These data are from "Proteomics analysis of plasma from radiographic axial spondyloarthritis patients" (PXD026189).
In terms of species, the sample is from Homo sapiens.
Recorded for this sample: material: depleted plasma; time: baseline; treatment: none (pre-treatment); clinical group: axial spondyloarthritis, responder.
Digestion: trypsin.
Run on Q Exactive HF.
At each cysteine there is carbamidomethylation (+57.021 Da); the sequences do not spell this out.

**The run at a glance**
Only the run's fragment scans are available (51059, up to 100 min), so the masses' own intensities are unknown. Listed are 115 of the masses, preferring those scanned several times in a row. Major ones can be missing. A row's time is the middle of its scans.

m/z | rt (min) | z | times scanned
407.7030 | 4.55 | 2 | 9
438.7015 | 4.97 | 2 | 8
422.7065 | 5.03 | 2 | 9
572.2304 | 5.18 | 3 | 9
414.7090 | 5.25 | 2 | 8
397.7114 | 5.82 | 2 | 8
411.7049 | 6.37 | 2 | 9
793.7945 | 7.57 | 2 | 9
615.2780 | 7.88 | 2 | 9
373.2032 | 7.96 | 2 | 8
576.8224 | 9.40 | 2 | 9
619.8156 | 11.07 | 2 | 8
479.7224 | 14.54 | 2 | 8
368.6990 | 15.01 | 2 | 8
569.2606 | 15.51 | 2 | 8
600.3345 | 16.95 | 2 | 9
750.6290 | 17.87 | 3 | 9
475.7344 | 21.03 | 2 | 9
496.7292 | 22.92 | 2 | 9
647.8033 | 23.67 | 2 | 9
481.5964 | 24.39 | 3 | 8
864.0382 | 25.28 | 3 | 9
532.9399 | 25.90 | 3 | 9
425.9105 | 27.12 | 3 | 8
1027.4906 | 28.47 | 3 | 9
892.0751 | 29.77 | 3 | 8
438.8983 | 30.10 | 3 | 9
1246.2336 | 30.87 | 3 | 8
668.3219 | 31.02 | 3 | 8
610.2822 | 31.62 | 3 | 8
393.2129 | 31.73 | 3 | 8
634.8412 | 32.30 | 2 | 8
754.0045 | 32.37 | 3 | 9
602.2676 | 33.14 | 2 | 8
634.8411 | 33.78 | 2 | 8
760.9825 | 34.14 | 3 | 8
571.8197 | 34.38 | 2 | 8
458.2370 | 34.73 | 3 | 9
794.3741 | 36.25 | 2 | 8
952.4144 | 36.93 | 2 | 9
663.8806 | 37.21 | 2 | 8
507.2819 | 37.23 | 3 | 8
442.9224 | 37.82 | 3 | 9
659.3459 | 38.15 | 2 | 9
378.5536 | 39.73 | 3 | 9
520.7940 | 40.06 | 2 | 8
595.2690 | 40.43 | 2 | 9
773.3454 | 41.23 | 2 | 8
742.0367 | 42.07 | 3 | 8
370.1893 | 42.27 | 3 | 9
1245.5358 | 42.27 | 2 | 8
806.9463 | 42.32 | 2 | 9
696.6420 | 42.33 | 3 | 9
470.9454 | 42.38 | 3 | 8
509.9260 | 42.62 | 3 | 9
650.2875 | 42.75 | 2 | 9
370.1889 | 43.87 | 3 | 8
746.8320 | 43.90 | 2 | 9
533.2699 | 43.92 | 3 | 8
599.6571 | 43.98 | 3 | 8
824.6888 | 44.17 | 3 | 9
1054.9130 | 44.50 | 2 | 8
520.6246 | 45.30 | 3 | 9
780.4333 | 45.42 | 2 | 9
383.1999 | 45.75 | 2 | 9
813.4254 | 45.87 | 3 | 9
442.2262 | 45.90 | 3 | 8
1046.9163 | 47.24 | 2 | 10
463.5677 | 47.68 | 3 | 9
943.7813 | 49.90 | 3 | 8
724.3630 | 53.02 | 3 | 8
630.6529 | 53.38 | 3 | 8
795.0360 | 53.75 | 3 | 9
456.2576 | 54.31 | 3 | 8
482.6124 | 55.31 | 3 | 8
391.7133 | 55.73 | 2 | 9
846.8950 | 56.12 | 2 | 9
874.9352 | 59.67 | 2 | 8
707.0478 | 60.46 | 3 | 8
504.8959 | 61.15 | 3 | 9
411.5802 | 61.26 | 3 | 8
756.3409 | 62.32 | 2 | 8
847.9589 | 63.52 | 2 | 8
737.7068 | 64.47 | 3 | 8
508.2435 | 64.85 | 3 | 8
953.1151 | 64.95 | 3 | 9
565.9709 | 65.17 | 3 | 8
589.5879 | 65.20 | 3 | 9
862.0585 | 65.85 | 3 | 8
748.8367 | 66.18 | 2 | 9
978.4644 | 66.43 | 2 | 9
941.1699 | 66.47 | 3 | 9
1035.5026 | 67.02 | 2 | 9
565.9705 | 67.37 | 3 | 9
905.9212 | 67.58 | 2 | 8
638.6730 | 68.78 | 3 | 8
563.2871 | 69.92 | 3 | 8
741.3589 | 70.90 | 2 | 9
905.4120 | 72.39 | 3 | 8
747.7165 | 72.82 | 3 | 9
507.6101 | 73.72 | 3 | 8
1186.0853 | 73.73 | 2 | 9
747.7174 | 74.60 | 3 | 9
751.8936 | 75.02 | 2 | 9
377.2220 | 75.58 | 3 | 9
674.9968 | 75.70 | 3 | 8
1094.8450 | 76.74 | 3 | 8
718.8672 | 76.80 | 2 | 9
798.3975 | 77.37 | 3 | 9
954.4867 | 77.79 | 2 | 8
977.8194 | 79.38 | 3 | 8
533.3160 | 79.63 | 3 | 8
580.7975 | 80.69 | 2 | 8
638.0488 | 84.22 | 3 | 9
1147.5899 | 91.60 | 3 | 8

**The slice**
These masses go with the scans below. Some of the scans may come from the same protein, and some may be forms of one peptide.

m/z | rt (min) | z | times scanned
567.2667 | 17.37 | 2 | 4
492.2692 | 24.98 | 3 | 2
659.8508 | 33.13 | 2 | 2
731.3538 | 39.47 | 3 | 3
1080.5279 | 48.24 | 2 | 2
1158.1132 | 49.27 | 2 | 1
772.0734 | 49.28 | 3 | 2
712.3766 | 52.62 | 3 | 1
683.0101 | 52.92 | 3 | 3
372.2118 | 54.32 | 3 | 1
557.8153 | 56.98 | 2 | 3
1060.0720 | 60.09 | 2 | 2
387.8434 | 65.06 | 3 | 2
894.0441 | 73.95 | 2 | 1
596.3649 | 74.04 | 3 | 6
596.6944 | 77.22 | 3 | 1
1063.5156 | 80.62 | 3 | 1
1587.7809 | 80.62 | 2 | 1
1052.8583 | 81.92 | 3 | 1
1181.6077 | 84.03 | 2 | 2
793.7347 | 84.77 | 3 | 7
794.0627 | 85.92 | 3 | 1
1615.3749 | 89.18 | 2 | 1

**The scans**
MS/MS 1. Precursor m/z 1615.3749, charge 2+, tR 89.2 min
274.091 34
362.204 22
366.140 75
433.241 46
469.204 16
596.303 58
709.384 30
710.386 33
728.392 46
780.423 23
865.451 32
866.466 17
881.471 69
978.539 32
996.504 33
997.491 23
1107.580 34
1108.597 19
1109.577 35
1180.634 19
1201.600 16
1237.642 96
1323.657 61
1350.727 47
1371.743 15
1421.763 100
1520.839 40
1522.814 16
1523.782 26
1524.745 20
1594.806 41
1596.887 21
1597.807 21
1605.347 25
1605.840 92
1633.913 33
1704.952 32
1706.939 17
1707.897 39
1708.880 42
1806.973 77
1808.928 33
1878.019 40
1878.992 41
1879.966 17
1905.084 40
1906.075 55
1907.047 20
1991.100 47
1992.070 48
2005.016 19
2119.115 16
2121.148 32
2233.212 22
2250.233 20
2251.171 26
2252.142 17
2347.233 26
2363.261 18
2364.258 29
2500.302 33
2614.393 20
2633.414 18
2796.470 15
Annotation: 362.204: y4; 433.241: y5; 596.303: y6; 709.384: y7; 780.423: y8; 881.471: y9; 996.504: y10; 1109.577: y11; 1180.634: y12; 1237.642: y13; 1350.727: y14; 1421.763: y15; 1520.839: y16; 1633.913: y17; 1704.952: y18; 1905.084: y20; 2121.148: y22; 2363.261: y24; 2500.302: y25; 728.392: b7; 865.451: b8; 978.539: b9; 1107.580: b10; 1323.657: b12; 1523.782: b14; 1594.806: b15; 1707.897: b16; 1806.973: b17; 1878.019: b18; 1991.100: b19; 2119.115: b21; 2347.233: b23; 469.204: b5-18; 710.386: b7-18; 2614.393: b26-18; 1605.347: precursor-18^2; 1605.840: precursor-17^2; 1906.075: y20 isotope; 2364.258: y24 isotope
Interpretation: NGESVKLHLETDSLALVALGALDTALYAAGSK isolated at M+2 - almost certain
Protein: Complement C4-A (C4A, P0C0L4) (or a close relative)

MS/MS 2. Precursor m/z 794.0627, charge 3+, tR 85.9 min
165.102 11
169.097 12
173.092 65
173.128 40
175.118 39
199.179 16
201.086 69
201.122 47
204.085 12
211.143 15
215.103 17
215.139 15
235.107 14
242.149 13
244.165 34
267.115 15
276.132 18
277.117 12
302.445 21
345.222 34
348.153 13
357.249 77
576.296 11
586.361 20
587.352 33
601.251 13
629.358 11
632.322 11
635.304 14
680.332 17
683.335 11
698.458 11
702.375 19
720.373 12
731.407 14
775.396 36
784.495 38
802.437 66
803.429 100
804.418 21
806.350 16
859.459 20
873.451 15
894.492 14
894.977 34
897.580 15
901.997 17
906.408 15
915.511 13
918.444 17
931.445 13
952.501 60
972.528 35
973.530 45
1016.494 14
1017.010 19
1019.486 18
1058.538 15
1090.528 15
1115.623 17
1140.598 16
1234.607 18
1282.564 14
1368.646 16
Annotation: 175.118: y1; 345.222: y3; 587.352: y5; 702.375: y6; 803.429: y7; 973.530: y9; 1234.607: y11; 859.459: y15^2; 894.977: y16^2; 1017.010: y18^2; 201.086: b2; 348.153: b3; 173.092: a2
Interpretation: AEFQ[Deamidated]DALEKLNM[Oxidation]GITDLQ[Deamidated]GLR - highly likely or AEFQ[Deamidated]DALEKLN[Deamidated]M[Oxidation]GITDLQGLR - less likely
Protein: Complement C4-A (C4A, P0C0L4) (or a close relative)

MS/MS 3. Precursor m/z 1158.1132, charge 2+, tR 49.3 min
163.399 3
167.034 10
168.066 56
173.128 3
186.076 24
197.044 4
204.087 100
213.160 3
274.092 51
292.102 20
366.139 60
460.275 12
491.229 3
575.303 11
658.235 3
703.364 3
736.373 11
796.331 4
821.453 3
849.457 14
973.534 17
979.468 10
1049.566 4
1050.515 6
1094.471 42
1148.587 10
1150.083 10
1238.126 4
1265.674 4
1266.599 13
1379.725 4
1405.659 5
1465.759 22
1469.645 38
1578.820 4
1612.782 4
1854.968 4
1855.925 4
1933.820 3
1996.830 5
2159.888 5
Annotation: 460.275: y4; 575.303: y5; 703.364: y6; 979.468: y8; 1050.515: y9; 1465.759: y13; 1578.820: y14; 213.160: b2; 736.373: b7; 849.457: b8; 1049.566: b10; 1854.968: b17; 1148.587: precursor-18^2
Interpretation: LVNGQSHISLSKAEFQDALEK isolated at M+1 - highly likely
Protein: Complement C4-A (C4A, P0C0L4) (or a close relative)

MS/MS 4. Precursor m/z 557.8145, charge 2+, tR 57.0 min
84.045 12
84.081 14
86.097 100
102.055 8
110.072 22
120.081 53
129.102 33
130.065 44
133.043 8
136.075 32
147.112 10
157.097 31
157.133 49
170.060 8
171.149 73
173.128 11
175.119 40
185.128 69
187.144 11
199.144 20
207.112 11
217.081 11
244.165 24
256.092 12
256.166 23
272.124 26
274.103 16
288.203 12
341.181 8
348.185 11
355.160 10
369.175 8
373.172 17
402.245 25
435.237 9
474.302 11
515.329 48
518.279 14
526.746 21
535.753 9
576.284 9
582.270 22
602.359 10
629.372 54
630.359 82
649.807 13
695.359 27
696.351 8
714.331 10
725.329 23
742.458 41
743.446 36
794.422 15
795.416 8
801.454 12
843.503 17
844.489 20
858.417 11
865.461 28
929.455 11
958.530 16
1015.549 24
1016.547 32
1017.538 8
Annotation: 175.119: y1; 288.203: y2; 402.245: y3; 515.329: y4; 629.372: y5; 742.458: y6; 843.503: y7; 958.530: y8; 1015.549: y9; 157.097: b2; 272.124: b3; 373.172: b4; 355.160: b4-18; 696.351: b7-17; 129.102: a2; 256.092: GDT-18 internal; 274.103: GDT internal; 86.097: L/I immonium
Interpretation: VGDTLNLNLR - almost certain
Protein: Complement C4-A (C4A, P0C0L4) (or a close relative)

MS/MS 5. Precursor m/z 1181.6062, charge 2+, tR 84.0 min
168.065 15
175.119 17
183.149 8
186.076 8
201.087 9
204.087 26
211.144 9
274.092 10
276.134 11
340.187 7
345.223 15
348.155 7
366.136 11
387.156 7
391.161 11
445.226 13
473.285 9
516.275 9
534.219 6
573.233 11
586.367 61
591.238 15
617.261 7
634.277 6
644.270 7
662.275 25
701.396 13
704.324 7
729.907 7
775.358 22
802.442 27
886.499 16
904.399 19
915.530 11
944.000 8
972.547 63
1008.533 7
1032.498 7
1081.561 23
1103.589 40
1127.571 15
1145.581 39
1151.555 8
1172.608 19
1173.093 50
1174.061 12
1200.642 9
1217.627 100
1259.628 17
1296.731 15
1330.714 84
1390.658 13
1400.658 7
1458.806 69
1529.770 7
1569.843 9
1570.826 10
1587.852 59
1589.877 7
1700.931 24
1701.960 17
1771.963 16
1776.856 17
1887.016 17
Relative to scan 2, this peptide measures about 17.97 Da lighter. Recurring here: scan 2's b2, b3, y1 and y3.
Annotation: 175.119: y1; 345.223: y3; 473.285: y4; 586.367: y5; 701.396: y6; 802.442: y7; 915.530: y8; 972.547: y9; 1103.589: y10; 1217.627: y11; 1330.714: y12; 1458.806: y13; 729.907: y13^2; 1587.852: y14; 1700.931: y15; 1771.963: y16; 886.499: y16^2; 1887.016: y17; 944.000: y17^2; 1081.561: y19^2; 201.087: b2; 348.155: b3; 591.238: b5; 662.275: b6; 775.358: b7; 904.399: b8; 1032.498: b9; 1145.581: b10; 1259.628: b11; 1390.658: b12; 1776.856: b16; 1569.843: y14-18; 1570.826: y14-17; 573.233: b5-18; 644.270: b6-18; 1127.571: b10-18; 1172.608: precursor-18^2; 1173.093: precursor-17^2; 276.134: FQ internal; 391.161: FQD internal
Interpretation: AEFQDALEKLNMGITDLQGLR - almost certain
Protein: Complement C4-A (C4A, P0C0L4) (or a close relative)

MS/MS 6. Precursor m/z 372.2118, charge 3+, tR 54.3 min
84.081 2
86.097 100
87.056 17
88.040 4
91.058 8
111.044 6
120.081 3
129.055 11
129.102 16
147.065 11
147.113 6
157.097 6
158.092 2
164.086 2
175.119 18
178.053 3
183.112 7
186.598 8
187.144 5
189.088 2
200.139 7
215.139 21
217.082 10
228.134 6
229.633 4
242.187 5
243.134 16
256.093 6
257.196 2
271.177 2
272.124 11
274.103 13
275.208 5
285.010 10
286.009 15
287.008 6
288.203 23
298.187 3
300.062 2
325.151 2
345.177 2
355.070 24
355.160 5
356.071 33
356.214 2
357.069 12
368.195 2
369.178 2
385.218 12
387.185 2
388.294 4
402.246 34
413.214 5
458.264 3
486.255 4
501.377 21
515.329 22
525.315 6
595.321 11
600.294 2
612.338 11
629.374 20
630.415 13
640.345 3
The same neutral mass as scan 4, at another charge, but 3 min earlier. Recurring here: that scan's b2, b3, y1, y2, y3, y4 and y5.
Annotation: 175.119: y1; 288.203: y2; 402.246: y3; 515.329: y4; 629.374: y5; 157.097: b2; 272.124: b3; 486.255: b5; 600.294: b6; 158.092: y1-17; 271.177: y2-17; 385.218: y3-17; 355.160: b4-18; 129.102: a2; 458.264: a5; 187.144: TL-28 internal; 189.088: DT-28 internal; 200.139: LN-28 internal; 215.139: TL internal; 217.082: DT internal; 228.134: LN internal; 256.093: GDT-18 internal; 274.103: GDT internal; 387.185: GDTL internal; 86.097: L/I immonium; 87.056: N immonium; 88.040: D immonium
Interpretation: VGDTLNLNLR - almost certain
Protein: Complement C4-A (C4A, P0C0L4) (or a close relative)

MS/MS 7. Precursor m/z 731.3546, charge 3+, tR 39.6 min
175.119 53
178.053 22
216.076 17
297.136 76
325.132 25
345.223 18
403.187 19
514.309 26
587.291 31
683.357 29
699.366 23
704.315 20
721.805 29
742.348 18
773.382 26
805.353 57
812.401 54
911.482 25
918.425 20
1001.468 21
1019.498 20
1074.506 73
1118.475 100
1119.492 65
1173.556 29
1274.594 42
Annotation: 175.119: y1; 345.223: y3; 683.357: y6; 812.401: y7; 911.482: y8; 1074.506: y9; 1173.556: y10; 587.291: y10^2; 1274.594: y11; 704.315: b6; 805.353: b7; 403.187: b7^2; 918.425: b8; 1019.498: b9; 1001.468: b9-18
Interpretation: M[Oxidation]RPSTDTITVM[Dioxidation]VENSHGLR - more likely than not or MRP[Oxidation]STDTITVM[Dioxidation]VENSHGLR - less likely
Protein: Complement C4-A (C4A, P0C0L4) (or a close relative)

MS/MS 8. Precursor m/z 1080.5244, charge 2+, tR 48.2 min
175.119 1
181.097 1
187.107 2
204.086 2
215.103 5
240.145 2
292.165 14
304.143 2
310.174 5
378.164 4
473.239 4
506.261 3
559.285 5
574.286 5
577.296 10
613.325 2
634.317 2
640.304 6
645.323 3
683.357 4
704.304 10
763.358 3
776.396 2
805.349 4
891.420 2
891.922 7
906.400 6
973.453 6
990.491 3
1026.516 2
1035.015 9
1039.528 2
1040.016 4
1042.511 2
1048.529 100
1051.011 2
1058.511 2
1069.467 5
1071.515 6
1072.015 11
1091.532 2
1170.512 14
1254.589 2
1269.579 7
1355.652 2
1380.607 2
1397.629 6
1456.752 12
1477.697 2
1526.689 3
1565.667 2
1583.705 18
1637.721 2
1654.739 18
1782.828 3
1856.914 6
Annotation: 175.119: y1; 683.357: y6; 1042.511: y9; 1456.752: y13; 1856.914: y17; 304.143: b2; 704.304: b6; 805.349: b7; 1477.697: b13; 240.145: b2-64; 640.304: b6-64; 1048.529: precursor-64^2; 1071.515: precursor-18^2; 1072.015: precursor-17^2
Interpretation: M[Oxidation]RPSTDTITVMVENSHGLR - highly likely
Protein: Complement C4-A (C4A, P0C0L4) (or a close relative)

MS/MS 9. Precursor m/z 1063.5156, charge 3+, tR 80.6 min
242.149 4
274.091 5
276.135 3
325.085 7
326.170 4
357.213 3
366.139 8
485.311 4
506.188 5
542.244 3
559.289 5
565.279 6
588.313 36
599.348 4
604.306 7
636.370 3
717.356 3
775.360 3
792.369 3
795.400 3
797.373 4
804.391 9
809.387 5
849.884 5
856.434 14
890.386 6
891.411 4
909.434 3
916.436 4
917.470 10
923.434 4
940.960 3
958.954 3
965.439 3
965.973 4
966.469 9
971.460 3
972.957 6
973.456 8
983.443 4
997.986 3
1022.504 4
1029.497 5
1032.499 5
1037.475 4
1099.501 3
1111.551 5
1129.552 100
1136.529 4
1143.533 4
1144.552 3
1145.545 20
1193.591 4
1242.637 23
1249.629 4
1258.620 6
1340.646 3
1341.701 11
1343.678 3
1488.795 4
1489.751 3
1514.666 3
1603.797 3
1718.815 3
Annotation: 588.313: y5; 717.356: y6; 804.391: y7; 917.470: y8; 1032.499: y9; 1129.552: y10; 565.279: y10^2; 1242.637: y11; 1341.701: y12; 1603.797: y14; 1718.815: y15; 485.311: b4; 795.400: b6; 1111.551: y10-18; 965.439: b16-17^2; 1340.646: b23-18^2; 276.135: FQ internal; 326.170: IPD internal; 357.213: KEV internal; 506.188: FQDD internal; 542.244: PDISE internal
Interpretation: KKEVYM[Oxidation]P[Oxidation]SSIFQDDFVIPDISEPGTWK - more likely than not
Protein: Complement C4-A (C4A, P0C0L4) (or a close relative), if the peptide is right

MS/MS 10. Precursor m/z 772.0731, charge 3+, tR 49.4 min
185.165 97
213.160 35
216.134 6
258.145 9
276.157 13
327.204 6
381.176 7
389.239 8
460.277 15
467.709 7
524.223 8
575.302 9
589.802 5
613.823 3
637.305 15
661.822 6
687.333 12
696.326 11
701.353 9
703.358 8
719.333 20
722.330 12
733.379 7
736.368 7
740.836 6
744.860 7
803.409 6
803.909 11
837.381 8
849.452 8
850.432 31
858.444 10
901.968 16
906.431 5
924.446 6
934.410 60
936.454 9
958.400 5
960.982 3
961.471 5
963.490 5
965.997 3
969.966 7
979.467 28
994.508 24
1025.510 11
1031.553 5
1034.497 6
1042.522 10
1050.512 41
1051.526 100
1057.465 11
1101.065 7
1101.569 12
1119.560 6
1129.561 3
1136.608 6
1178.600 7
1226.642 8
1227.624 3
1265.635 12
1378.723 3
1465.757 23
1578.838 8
Annotation: 276.157: y2; 389.239: y3; 460.277: y4; 575.302: y5; 703.358: y6; 850.432: y7; 979.467: y8; 1050.512: y9; 1178.600: y10; 589.802: y10^2; 1265.635: y11; 1378.723: y12; 1465.757: y13; 733.379: y13^2; 1578.838: y14; 858.444: y15^2; 901.968: y16^2; 965.997: y17^2; 994.508: y18^2; 1051.526: y19^2; 701.353: y19^3; 1101.065: y20^2; 213.160: b2; 327.204: b3; 736.368: b7; 849.452: b8; 1136.608: b11; 963.490: b18^2; 258.145: y2-18; 961.471: y8-18; 1042.522: y19-18^2; 1031.553: b10-18; 185.165: a2; 216.134: SK internal; 1101.569: y20^2 isotope
Interpretation: LVNGQSHISLSKAEFQDALEK - almost certain
Protein: Complement C4-A (C4A, P0C0L4) (or a close relative)

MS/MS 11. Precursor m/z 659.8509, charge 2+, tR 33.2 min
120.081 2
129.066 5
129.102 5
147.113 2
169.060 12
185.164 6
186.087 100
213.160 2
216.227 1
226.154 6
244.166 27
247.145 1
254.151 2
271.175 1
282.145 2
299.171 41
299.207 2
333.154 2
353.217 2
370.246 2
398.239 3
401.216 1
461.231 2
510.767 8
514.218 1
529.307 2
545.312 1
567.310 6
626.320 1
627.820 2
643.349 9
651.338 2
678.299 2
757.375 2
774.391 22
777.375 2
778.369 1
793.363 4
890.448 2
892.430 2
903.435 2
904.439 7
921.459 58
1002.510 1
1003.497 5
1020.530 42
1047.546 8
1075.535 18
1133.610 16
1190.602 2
Annotation: 147.113: y1; 244.166: y2; 529.307: y4; 643.349: y5; 774.391: y6; 921.459: y7; 461.231: y7^2; 1020.530: y8; 510.767: y8^2; 1133.610: y9; 567.310: y9^2; 186.087: b2; 299.171: b3; 398.239: b4; 545.312: b5; 1075.535: b9; 129.102: y1-18; 226.154: y2-18; 626.320: y5-17; 904.439: y7-17; 1002.510: y8-18; 1003.497: y8-17; 169.060: b2-17; 282.145: b3-17; 271.175: a3; 370.246: a4; 651.338: precursor-17^2; 185.164: IV-28 internal; 213.160: IV internal; 247.145: VF internal; 120.081: F immonium
Interpretation: GQIVFMNREPK - almost certain
Protein: Complement C4-A (C4A, P0C0L4) (or a close relative)

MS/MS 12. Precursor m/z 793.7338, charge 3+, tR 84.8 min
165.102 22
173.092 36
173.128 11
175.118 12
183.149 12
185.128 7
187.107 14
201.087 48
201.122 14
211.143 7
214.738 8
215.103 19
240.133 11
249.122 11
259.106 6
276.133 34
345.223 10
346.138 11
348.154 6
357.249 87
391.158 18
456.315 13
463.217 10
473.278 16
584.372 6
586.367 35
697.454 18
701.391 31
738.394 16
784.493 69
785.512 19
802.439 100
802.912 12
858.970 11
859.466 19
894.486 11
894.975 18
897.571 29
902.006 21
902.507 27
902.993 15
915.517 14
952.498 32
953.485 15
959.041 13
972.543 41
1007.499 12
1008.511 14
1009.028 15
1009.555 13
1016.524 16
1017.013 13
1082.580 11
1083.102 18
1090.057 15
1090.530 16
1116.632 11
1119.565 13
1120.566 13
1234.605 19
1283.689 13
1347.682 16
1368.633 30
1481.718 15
Against scan 2, the neutral mass is about 0.99 Da lighter. The peaks in common include scan 2's b2, b3, y1, y3, y11, y15^2 and y16^2. Shifted by that mass, divided by the ion's charge: scan 2's y5 to 586.367, y6 to 701.391, y7 to 802.439, y9 to 972.543, y18^2 to 1016.524.
Annotation: 175.118: y1; 345.223: y3; 473.278: y4; 586.367: y5; 701.391: y6; 802.439: y7; 915.517: y8; 972.543: y9; 1119.565: y10; 1234.605: y11; 1347.682: y12; 738.394: y13^2; 802.912: y14^2; 859.466: y15^2; 894.975: y16^2; 952.498: y17^2; 1016.524: y18^2; 1090.057: y19^2; 201.087: b2; 348.154: b3; 1283.689: y12-64; 1007.499: y18-18^2; 173.092: a2; 185.128: AL internal; 276.133: FQ internal; 391.158: FQD internal; 1120.566: y10 isotope
Interpretation: AEFQDALEKLN[Deamidated]M[Oxidation]GITDLQGLR - almost certain
Protein: Complement C4-A (C4A, P0C0L4) (or a close relative)

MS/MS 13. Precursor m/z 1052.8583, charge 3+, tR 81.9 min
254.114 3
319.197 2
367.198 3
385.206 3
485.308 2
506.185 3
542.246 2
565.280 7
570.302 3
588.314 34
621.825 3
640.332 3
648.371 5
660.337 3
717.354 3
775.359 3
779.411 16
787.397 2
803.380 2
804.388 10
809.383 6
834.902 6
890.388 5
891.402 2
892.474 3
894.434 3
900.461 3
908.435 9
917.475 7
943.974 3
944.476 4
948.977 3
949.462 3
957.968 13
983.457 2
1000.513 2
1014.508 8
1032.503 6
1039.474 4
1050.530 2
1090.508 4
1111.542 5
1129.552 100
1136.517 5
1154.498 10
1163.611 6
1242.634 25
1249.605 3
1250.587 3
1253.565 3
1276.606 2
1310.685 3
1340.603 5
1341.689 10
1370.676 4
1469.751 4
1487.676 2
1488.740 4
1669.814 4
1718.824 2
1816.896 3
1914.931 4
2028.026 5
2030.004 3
Annotation: 588.314: y5; 717.354: y6; 804.388: y7; 917.475: y8; 1032.503: y9; 1129.552: y10; 565.280: y10^2; 1242.634: y11; 621.825: y11^2; 1718.824: y15; 485.308: b4; 648.371: b5; 779.411: b6; 1050.530: b9; 1163.611: b10; 1310.685: b11; 834.902: b14^2; 908.435: b15^2; 1914.931: b16; 957.968: b16^2; 2028.026: b17; 1014.508: b17^2; 570.302: y5-18; 1111.542: y10-18; 949.462: b16-17^2; 1276.606: b22-17^2; 385.206: PSSI internal; 506.185: FQDD internal; 542.246: PDISE internal; 660.337: PSSIFQ internal
Interpretation: KKEVYMPSSIFQDDFVIPDISEPGTWK - almost certain
Protein: Complement C4-A (C4A, P0C0L4) (or a close relative)

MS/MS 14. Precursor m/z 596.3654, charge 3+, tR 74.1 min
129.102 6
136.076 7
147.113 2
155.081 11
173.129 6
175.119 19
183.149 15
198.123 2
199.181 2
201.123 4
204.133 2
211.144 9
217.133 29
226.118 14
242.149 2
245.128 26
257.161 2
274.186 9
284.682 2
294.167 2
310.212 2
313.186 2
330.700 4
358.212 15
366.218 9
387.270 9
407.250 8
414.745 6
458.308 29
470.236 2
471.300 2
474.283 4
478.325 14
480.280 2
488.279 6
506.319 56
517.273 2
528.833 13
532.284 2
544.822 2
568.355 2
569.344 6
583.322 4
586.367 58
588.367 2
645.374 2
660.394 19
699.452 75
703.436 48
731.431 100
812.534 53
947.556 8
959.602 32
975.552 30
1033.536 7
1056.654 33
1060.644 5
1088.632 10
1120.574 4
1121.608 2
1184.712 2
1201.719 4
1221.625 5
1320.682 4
Annotation: 175.119: y1; 274.186: y2; 387.270: y3; 458.308: y4; 586.367: y5; 699.452: y6; 812.534: y7; 959.602: y8; 1056.654: y9; 528.833: y9^2; 1184.712: y11; 294.167: b2; 407.250: b3; 506.319: b4; 660.394: b6; 330.700: b6^2; 731.431: b7; 366.218: b7^2; 414.745: b8^2; 975.552: b9; 488.279: b9^2; 1088.632: b10; 544.822: b10^2; 1201.719: b11; 257.161: y2-17; 569.344: y5-17; 478.325: a4; 703.436: a7; 947.556: a9; 1060.644: a10; 155.081: PG internal; 217.133: PF-28 internal; 226.118: PGA internal; 242.149: LQ internal; 245.128: PF internal; 310.212: LVP internal; 313.186: LQA internal; 358.212: PFL internal; 470.236: PGAPF internal; 583.322: PGAPFL internal
Interpretation: RHLVPGAPFLLQALVR - almost certain
Protein: Complement C4-A (C4A, P0C0L4) (or a close relative)

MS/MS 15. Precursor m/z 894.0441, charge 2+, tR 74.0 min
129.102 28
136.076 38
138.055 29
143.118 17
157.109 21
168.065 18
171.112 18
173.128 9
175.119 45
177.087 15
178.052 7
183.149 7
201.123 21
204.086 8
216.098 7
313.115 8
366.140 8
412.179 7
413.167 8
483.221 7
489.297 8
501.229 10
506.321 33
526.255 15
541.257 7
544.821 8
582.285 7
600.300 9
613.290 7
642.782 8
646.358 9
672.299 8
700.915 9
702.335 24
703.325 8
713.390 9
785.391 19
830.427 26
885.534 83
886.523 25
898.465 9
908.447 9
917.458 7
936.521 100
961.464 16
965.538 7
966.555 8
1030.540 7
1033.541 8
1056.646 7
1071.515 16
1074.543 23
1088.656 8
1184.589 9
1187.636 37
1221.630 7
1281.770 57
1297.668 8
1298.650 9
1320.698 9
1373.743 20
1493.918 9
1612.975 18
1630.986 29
Same neutral mass as scan 14, at another charge and at about the same time. Shared peaks include that scan's b4, b10, b10^2, y1 and y9.
Annotation: 175.119: y1; 1056.646: y9; 1281.770: y12; 1493.918: y14; 1630.986: y15; 506.321: b4; 1088.656: b10; 544.821: b10^2; 700.915: b13^2; 1612.975: b15; 157.109: y1-18; 489.297: b4-17; 885.534: precursor-17^2
Interpretation: RHLVPGAPFLLQALVR - highly likely
Protein: Complement C4-A (C4A, P0C0L4) (or a close relative)

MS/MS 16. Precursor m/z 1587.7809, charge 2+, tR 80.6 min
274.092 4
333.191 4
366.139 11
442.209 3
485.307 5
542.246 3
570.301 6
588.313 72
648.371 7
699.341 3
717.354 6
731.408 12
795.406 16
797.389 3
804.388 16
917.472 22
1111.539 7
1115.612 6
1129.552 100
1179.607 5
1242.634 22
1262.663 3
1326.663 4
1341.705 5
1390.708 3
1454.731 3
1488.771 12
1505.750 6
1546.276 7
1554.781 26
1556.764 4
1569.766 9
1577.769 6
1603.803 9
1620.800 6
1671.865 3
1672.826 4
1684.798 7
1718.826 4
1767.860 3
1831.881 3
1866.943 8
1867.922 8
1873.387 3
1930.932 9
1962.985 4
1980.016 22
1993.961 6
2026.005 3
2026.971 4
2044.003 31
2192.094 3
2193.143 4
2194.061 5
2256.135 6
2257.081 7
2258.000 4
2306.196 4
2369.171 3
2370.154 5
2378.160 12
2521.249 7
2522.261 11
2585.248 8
Annotation: 333.191: y2; 588.313: y5; 717.354: y6; 804.388: y7; 917.472: y8; 1129.552: y10; 1242.634: y11; 1341.705: y12; 1488.771: y13; 1603.803: y14; 1718.826: y15; 1993.961: y17; 2194.061: y19; 2378.160: y21; 485.307: b4; 648.371: b5; 795.406: b6; 1179.607: b10; 1326.663: b11; 1454.731: b12; 1569.766: b13; 1684.798: b14; 1930.932: b16; 2044.003: b17; 2369.171: b20; 2585.248: b22; 570.301: y5-18; 699.341: y6-18; 1111.539: y10-18; 731.408: b6-64; 1115.612: b10-64; 1620.800: b14-64; 1767.860: b15-64; 1980.016: b17-64; 2026.005: b17-18; 2026.971: b17-17; 2192.094: b19-64; 2521.249: b22-64; 1554.781: precursor-64^2; 1577.769: precursor-18^2; 442.209: PGTW internal; 542.246: PDISE internal; 2370.154: b20 isotope; 2522.261: b22-64 isotope
Interpretation: KKEVYM[Oxidation]PSSIFQDDFVIPDISEPGTWK isolated at M+2 - almost certain
Protein: Complement C4-A (C4A, P0C0L4) (or a close relative)

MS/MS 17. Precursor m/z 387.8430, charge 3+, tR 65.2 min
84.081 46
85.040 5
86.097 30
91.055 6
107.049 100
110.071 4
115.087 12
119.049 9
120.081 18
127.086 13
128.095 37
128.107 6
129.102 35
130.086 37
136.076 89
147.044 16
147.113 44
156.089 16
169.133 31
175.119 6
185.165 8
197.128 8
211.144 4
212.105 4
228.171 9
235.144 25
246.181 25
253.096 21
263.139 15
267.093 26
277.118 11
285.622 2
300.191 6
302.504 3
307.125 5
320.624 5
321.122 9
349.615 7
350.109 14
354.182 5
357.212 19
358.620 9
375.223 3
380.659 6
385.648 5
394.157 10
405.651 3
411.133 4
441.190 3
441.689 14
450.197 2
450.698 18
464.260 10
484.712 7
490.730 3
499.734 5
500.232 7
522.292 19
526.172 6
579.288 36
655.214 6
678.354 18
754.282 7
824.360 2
Annotation: -
Interpretation: not identified

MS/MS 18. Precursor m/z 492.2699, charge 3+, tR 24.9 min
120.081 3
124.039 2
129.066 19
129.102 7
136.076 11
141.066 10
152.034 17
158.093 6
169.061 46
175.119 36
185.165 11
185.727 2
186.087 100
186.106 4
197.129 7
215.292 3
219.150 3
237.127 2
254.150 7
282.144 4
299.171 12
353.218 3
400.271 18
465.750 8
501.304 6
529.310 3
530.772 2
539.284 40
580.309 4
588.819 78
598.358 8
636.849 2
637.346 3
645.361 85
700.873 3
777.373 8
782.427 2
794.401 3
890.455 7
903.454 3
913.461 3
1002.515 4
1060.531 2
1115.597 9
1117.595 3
Relative to scan 11, the neutral mass is about 156.10 Da heavier. The peaks in common include scan 11's b2 and b3. Moved by the same mass, divided by the ion's charge: that scan's y2 to 400.271 (y3 here), y7^2 to 539.284 (y8^2 here), y8^2 to 588.819 (y9^2 here), y9^2 to 645.361 (y10^2 here).
Annotation: 175.119: y1; 400.271: y3; 529.310: y4; 465.750: y7^2; 539.284: y8^2; 588.819: y9^2; 645.361: y10^2; 186.087: b2; 299.171: b3; 782.427: y6-17; 913.461: y7-17; 1060.531: y8-17; 530.772: y8-17^2; 580.309: y9-17^2; 636.849: y10-17^2; 700.873: y11-17^2; 169.061: b2-17; 282.144: b3-17; 158.093: a2; 120.081: F immonium; 637.346: y10-17^2 isotope
Interpretation: GQIVFMNREPKR - almost certain
Protein: Complement C4-A (C4A, P0C0L4) (or a close relative)

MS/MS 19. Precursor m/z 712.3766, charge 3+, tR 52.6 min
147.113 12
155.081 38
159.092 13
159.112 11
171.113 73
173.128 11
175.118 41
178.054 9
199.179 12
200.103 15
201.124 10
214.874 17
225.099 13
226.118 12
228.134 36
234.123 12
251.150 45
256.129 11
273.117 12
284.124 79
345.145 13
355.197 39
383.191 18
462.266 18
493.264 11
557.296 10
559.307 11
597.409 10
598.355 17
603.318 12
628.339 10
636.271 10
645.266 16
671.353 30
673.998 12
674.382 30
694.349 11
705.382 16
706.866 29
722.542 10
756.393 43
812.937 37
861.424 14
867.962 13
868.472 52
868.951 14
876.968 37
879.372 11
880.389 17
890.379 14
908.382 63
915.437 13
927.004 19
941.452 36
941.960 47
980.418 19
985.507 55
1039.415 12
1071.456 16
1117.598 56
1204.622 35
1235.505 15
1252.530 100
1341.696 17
Annotation: 175.118: y1; 462.266: y4; 705.382: y6; 1117.598: y9; 559.307: y9^2; 1204.622: y10; 1341.696: y11; 671.353: y11^2; 706.866: y12^2; 756.393: y13^2; 812.937: y14^2; 876.968: y15^2; 155.081: b2; 284.124: b3; 383.191: b4; 867.962: y15-18^2; 868.472: y15-17^2; 256.129: a3; 355.197: a4; 159.092: W immonium
Interpretation: GPEVQLVAHSPW[Oxidation]LKDSLSR - more likely than not or GPEVQLVAHSP[Oxidation]WLKDSLSR - less likely
Protein: Complement C4-A (C4A, P0C0L4) (or a close relative), if the peptide is right

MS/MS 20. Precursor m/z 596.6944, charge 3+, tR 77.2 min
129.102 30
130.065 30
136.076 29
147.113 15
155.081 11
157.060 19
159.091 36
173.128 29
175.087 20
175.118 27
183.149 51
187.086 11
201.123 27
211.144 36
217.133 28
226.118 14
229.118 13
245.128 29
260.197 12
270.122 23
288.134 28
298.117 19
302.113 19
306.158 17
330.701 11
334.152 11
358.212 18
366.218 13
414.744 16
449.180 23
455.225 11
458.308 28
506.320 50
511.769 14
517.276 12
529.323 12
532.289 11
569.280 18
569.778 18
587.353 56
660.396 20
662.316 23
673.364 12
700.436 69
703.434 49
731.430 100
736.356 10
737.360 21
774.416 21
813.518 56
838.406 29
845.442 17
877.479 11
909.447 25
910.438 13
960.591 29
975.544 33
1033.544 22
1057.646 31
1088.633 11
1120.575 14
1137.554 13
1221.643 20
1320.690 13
Against scan 14, the neutral mass is about 0.99 Da heavier. Recurring here: that scan's b6^2, b7, b7^2, b8^2, b9, b10, y1 and y4. Shifted by that mass: scan 14's y5 to 587.353, y6 to 700.436, y7 to 813.518, y8 to 960.591, y9 to 1057.646.
Annotation: 175.118: y1; 458.308: y4; 587.353: y5; 700.436: y6; 813.518: y7; 960.591: y8; 1057.646: y9; 529.323: y9^2; 506.320: b4; 660.396: b6; 330.701: b6^2; 731.430: b7; 366.218: b7^2; 414.744: b8^2; 975.544: b9; 1088.633: b10; 703.434: a7; 226.118: PGA internal; 358.212: PFL internal
Interpretation: RHLVPGAPFLLQ[Deamidated]ALVR - almost certain
Protein: Complement C4-A (C4A, P0C0L4) (or a close relative)

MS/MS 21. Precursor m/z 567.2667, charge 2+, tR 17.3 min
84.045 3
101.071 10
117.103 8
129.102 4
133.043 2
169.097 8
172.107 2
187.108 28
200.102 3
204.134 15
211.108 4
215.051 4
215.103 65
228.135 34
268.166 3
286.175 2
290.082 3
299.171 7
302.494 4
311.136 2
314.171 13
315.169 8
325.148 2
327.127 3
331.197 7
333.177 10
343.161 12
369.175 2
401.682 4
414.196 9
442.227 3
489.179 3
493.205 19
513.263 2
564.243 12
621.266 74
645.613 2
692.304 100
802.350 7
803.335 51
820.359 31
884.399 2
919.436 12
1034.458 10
Annotation: 204.134: y2; 333.177: y3; 493.205: y4; 564.243: y5; 621.266: y6; 311.136: y6^2; 692.304: y7; 820.359: y8; 919.436: y9; 1034.458: y10; 215.103: b2; 314.171: b3; 442.227: b4; 513.263: b5; 129.102: y1-18; 315.169: y3-18; 802.350: y8-18; 803.335: y8-17; 401.682: y8-18^2; 187.108: a2; 286.175: a3; 172.107: QA-28 internal; 200.102: QA internal; 228.135: VQ internal; 290.082: CE internal; 299.171: VQA internal; 343.161: DVQ internal; 414.196: DVQA internal; 84.045: E-18 immonium; 101.071: Q immonium; 133.043: C(cam) immonium
Interpretation: VDVQAGACEGK - almost certain
Protein: Complement C4-A (C4A, P0C0L4) (or a close relative)

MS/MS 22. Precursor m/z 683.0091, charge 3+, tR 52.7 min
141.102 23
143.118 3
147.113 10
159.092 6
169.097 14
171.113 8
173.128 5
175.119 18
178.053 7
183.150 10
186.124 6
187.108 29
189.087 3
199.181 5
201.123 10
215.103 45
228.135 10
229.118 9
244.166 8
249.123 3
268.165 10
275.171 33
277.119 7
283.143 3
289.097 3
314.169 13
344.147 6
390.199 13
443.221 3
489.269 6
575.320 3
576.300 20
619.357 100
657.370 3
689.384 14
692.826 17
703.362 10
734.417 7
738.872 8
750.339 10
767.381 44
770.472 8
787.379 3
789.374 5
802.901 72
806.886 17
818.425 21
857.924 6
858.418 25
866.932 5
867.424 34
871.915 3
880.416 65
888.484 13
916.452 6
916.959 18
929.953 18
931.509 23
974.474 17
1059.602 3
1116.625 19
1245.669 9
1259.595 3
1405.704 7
Annotation: 147.113: y1; 275.171: y3; 390.199: y4; 489.269: y5; 576.300: y6; 689.384: y7; 818.425: y8; 931.509: y9; 1059.602: y10; 1116.625: y11; 1245.669: y12; 1405.704: y13; 703.362: y13^2; 738.872: y14^2; 767.381: y15^2; 802.901: y16^2; 867.424: y17^2; 916.959: y18^2; 974.474: y19^2; 215.103: b2; 314.169: b3; 201.123: y2-17; 858.418: y17-18^2; 187.108: a2; 186.124: GK internal; 229.118: VQ[Deamidated] internal; 289.097: GAC internal; 344.147: DVQ[Deamidated] internal
Interpretation: VDVQ[Deamidated]AGACEGKLELSVDGAK - highly likely or VDVQAGACEGKLELSVDGAK isolated at M+1 - less likely
Protein: Complement C4-A (C4A, P0C0L4) (or a close relative)

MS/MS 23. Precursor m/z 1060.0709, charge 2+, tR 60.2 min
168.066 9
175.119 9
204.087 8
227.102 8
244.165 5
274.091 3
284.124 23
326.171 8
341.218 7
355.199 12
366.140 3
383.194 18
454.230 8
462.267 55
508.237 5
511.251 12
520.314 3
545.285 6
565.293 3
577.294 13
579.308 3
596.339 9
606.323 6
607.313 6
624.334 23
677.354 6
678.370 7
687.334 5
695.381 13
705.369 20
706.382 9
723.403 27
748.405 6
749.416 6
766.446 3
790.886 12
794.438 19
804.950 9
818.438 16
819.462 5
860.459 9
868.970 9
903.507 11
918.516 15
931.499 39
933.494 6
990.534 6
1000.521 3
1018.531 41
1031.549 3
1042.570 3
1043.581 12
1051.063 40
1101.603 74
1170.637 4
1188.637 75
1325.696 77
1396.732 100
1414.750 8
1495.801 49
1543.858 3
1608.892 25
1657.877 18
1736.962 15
Annotation: 175.119: y1; 462.267: y4; 577.294: y5; 1101.603: y9; 1188.637: y10; 1325.696: y11; 1396.732: y12; 1495.801: y13; 748.405: y13^2; 1608.892: y14; 804.950: y14^2; 868.970: y15^2; 918.516: y16^2; 1031.549: y18^2; 284.124: b3; 383.194: b4; 511.251: b5; 624.334: b6; 723.403: b7; 794.438: b8; 931.499: b9; 1018.531: b10; 1414.750: b13; 1657.877: b15; 1170.637: y10-18; 860.459: y15-17^2; 606.323: b6-18; 607.313: b6-17; 706.382: b7-17; 1000.521: b10-18; 355.199: a4; 596.339: a6; 766.446: a8; 903.507: a9; 990.534: a10; 1051.063: precursor-18^2; 227.102: PE internal; 326.171: PEV internal; 341.218: VQL internal; 454.230: PEVQ internal
Interpretation: GPEVQLVAHSPWLKDSLSR - almost certain
Protein: Complement C4-A (C4A, P0C0L4) (or a close relative)

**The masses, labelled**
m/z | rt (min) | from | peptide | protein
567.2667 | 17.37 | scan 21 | VDVQAGACEGK | C4A (or a close relative)
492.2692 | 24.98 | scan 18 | GQIVFMNREPKR | C4A (or a close relative)
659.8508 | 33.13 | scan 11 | GQIVFMNREPK | C4A (or a close relative)
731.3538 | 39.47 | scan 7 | M[Oxidation]RPSTDTITVM[Dioxidation]VENSHGLR (site uncertain) | C4A (or a close relative)
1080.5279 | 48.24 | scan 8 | M[Oxidation]RPSTDTITVMVENSHGLR | C4A (or a close relative)
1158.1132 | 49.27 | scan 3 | LVNGQSHISLSKAEFQDALEK isolated at M+1 | C4A (or a close relative)
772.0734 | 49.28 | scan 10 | LVNGQSHISLSKAEFQDALEK | C4A (or a close relative)
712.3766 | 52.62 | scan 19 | GPEVQLVAHSPW[Oxidation]LKDSLSR (uncertain) | C4A (or a close relative), if the peptide is right
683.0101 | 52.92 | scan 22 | VDVQ[Deamidated]AGACEGKLELSVDGAK | C4A (or a close relative)
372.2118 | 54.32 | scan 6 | VGDTLNLNLR | C4A (or a close relative)
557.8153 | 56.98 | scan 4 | VGDTLNLNLR | C4A (or a close relative)
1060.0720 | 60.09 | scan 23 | GPEVQLVAHSPWLKDSLSR | C4A (or a close relative)
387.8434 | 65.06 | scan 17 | not assigned | -
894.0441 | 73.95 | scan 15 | RHLVPGAPFLLQALVR | C4A (or a close relative)
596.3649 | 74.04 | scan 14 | RHLVPGAPFLLQALVR | C4A (or a close relative)
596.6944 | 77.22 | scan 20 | RHLVPGAPFLLQ[Deamidated]ALVR | C4A (or a close relative)
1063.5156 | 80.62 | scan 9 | KKEVYM[Oxidation]P[Oxidation]SSIFQDDFVIPDISEPGTWK (uncertain) | C4A (or a close relative), if the peptide is right
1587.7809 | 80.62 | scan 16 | KKEVYM[Oxidation]PSSIFQDDFVIPDISEPGTWK isolated at M+2 | C4A (or a close relative)
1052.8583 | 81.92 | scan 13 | KKEVYMPSSIFQDDFVIPDISEPGTWK | C4A (or a close relative)
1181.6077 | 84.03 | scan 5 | AEFQDALEKLNMGITDLQGLR | C4A (or a close relative)
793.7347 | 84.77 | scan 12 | AEFQDALEKLN[Deamidated]M[Oxidation]GITDLQGLR | C4A (or a close relative)
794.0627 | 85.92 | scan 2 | AEFQ[Deamidated]DALEKLNM[Oxidation]GITDLQ[Deamidated]GLR (site uncertain) | C4A (or a close relative)
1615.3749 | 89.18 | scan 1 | NGESVKLHLETDSLALVALGALDTALYAAGSK isolated at M+2 | C4A (or a close relative)

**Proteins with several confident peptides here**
- Scans 1, 2, 3, 4, 5, 6, 7, 8, 10, 11, 12, 13, 14, 15, 16, 18, 20, 21, 22 and 23: 12 peptides of Complement C4-A (C4A, P0C0L4). These scans cover residues 105-123, 167-185, 188-214, 305-337, 376-391, 485-494, 513-524, 560-579 and 583-614 of its 1744 residues. Each could also come from a close relative. Scans 9 and 19 may belong here too.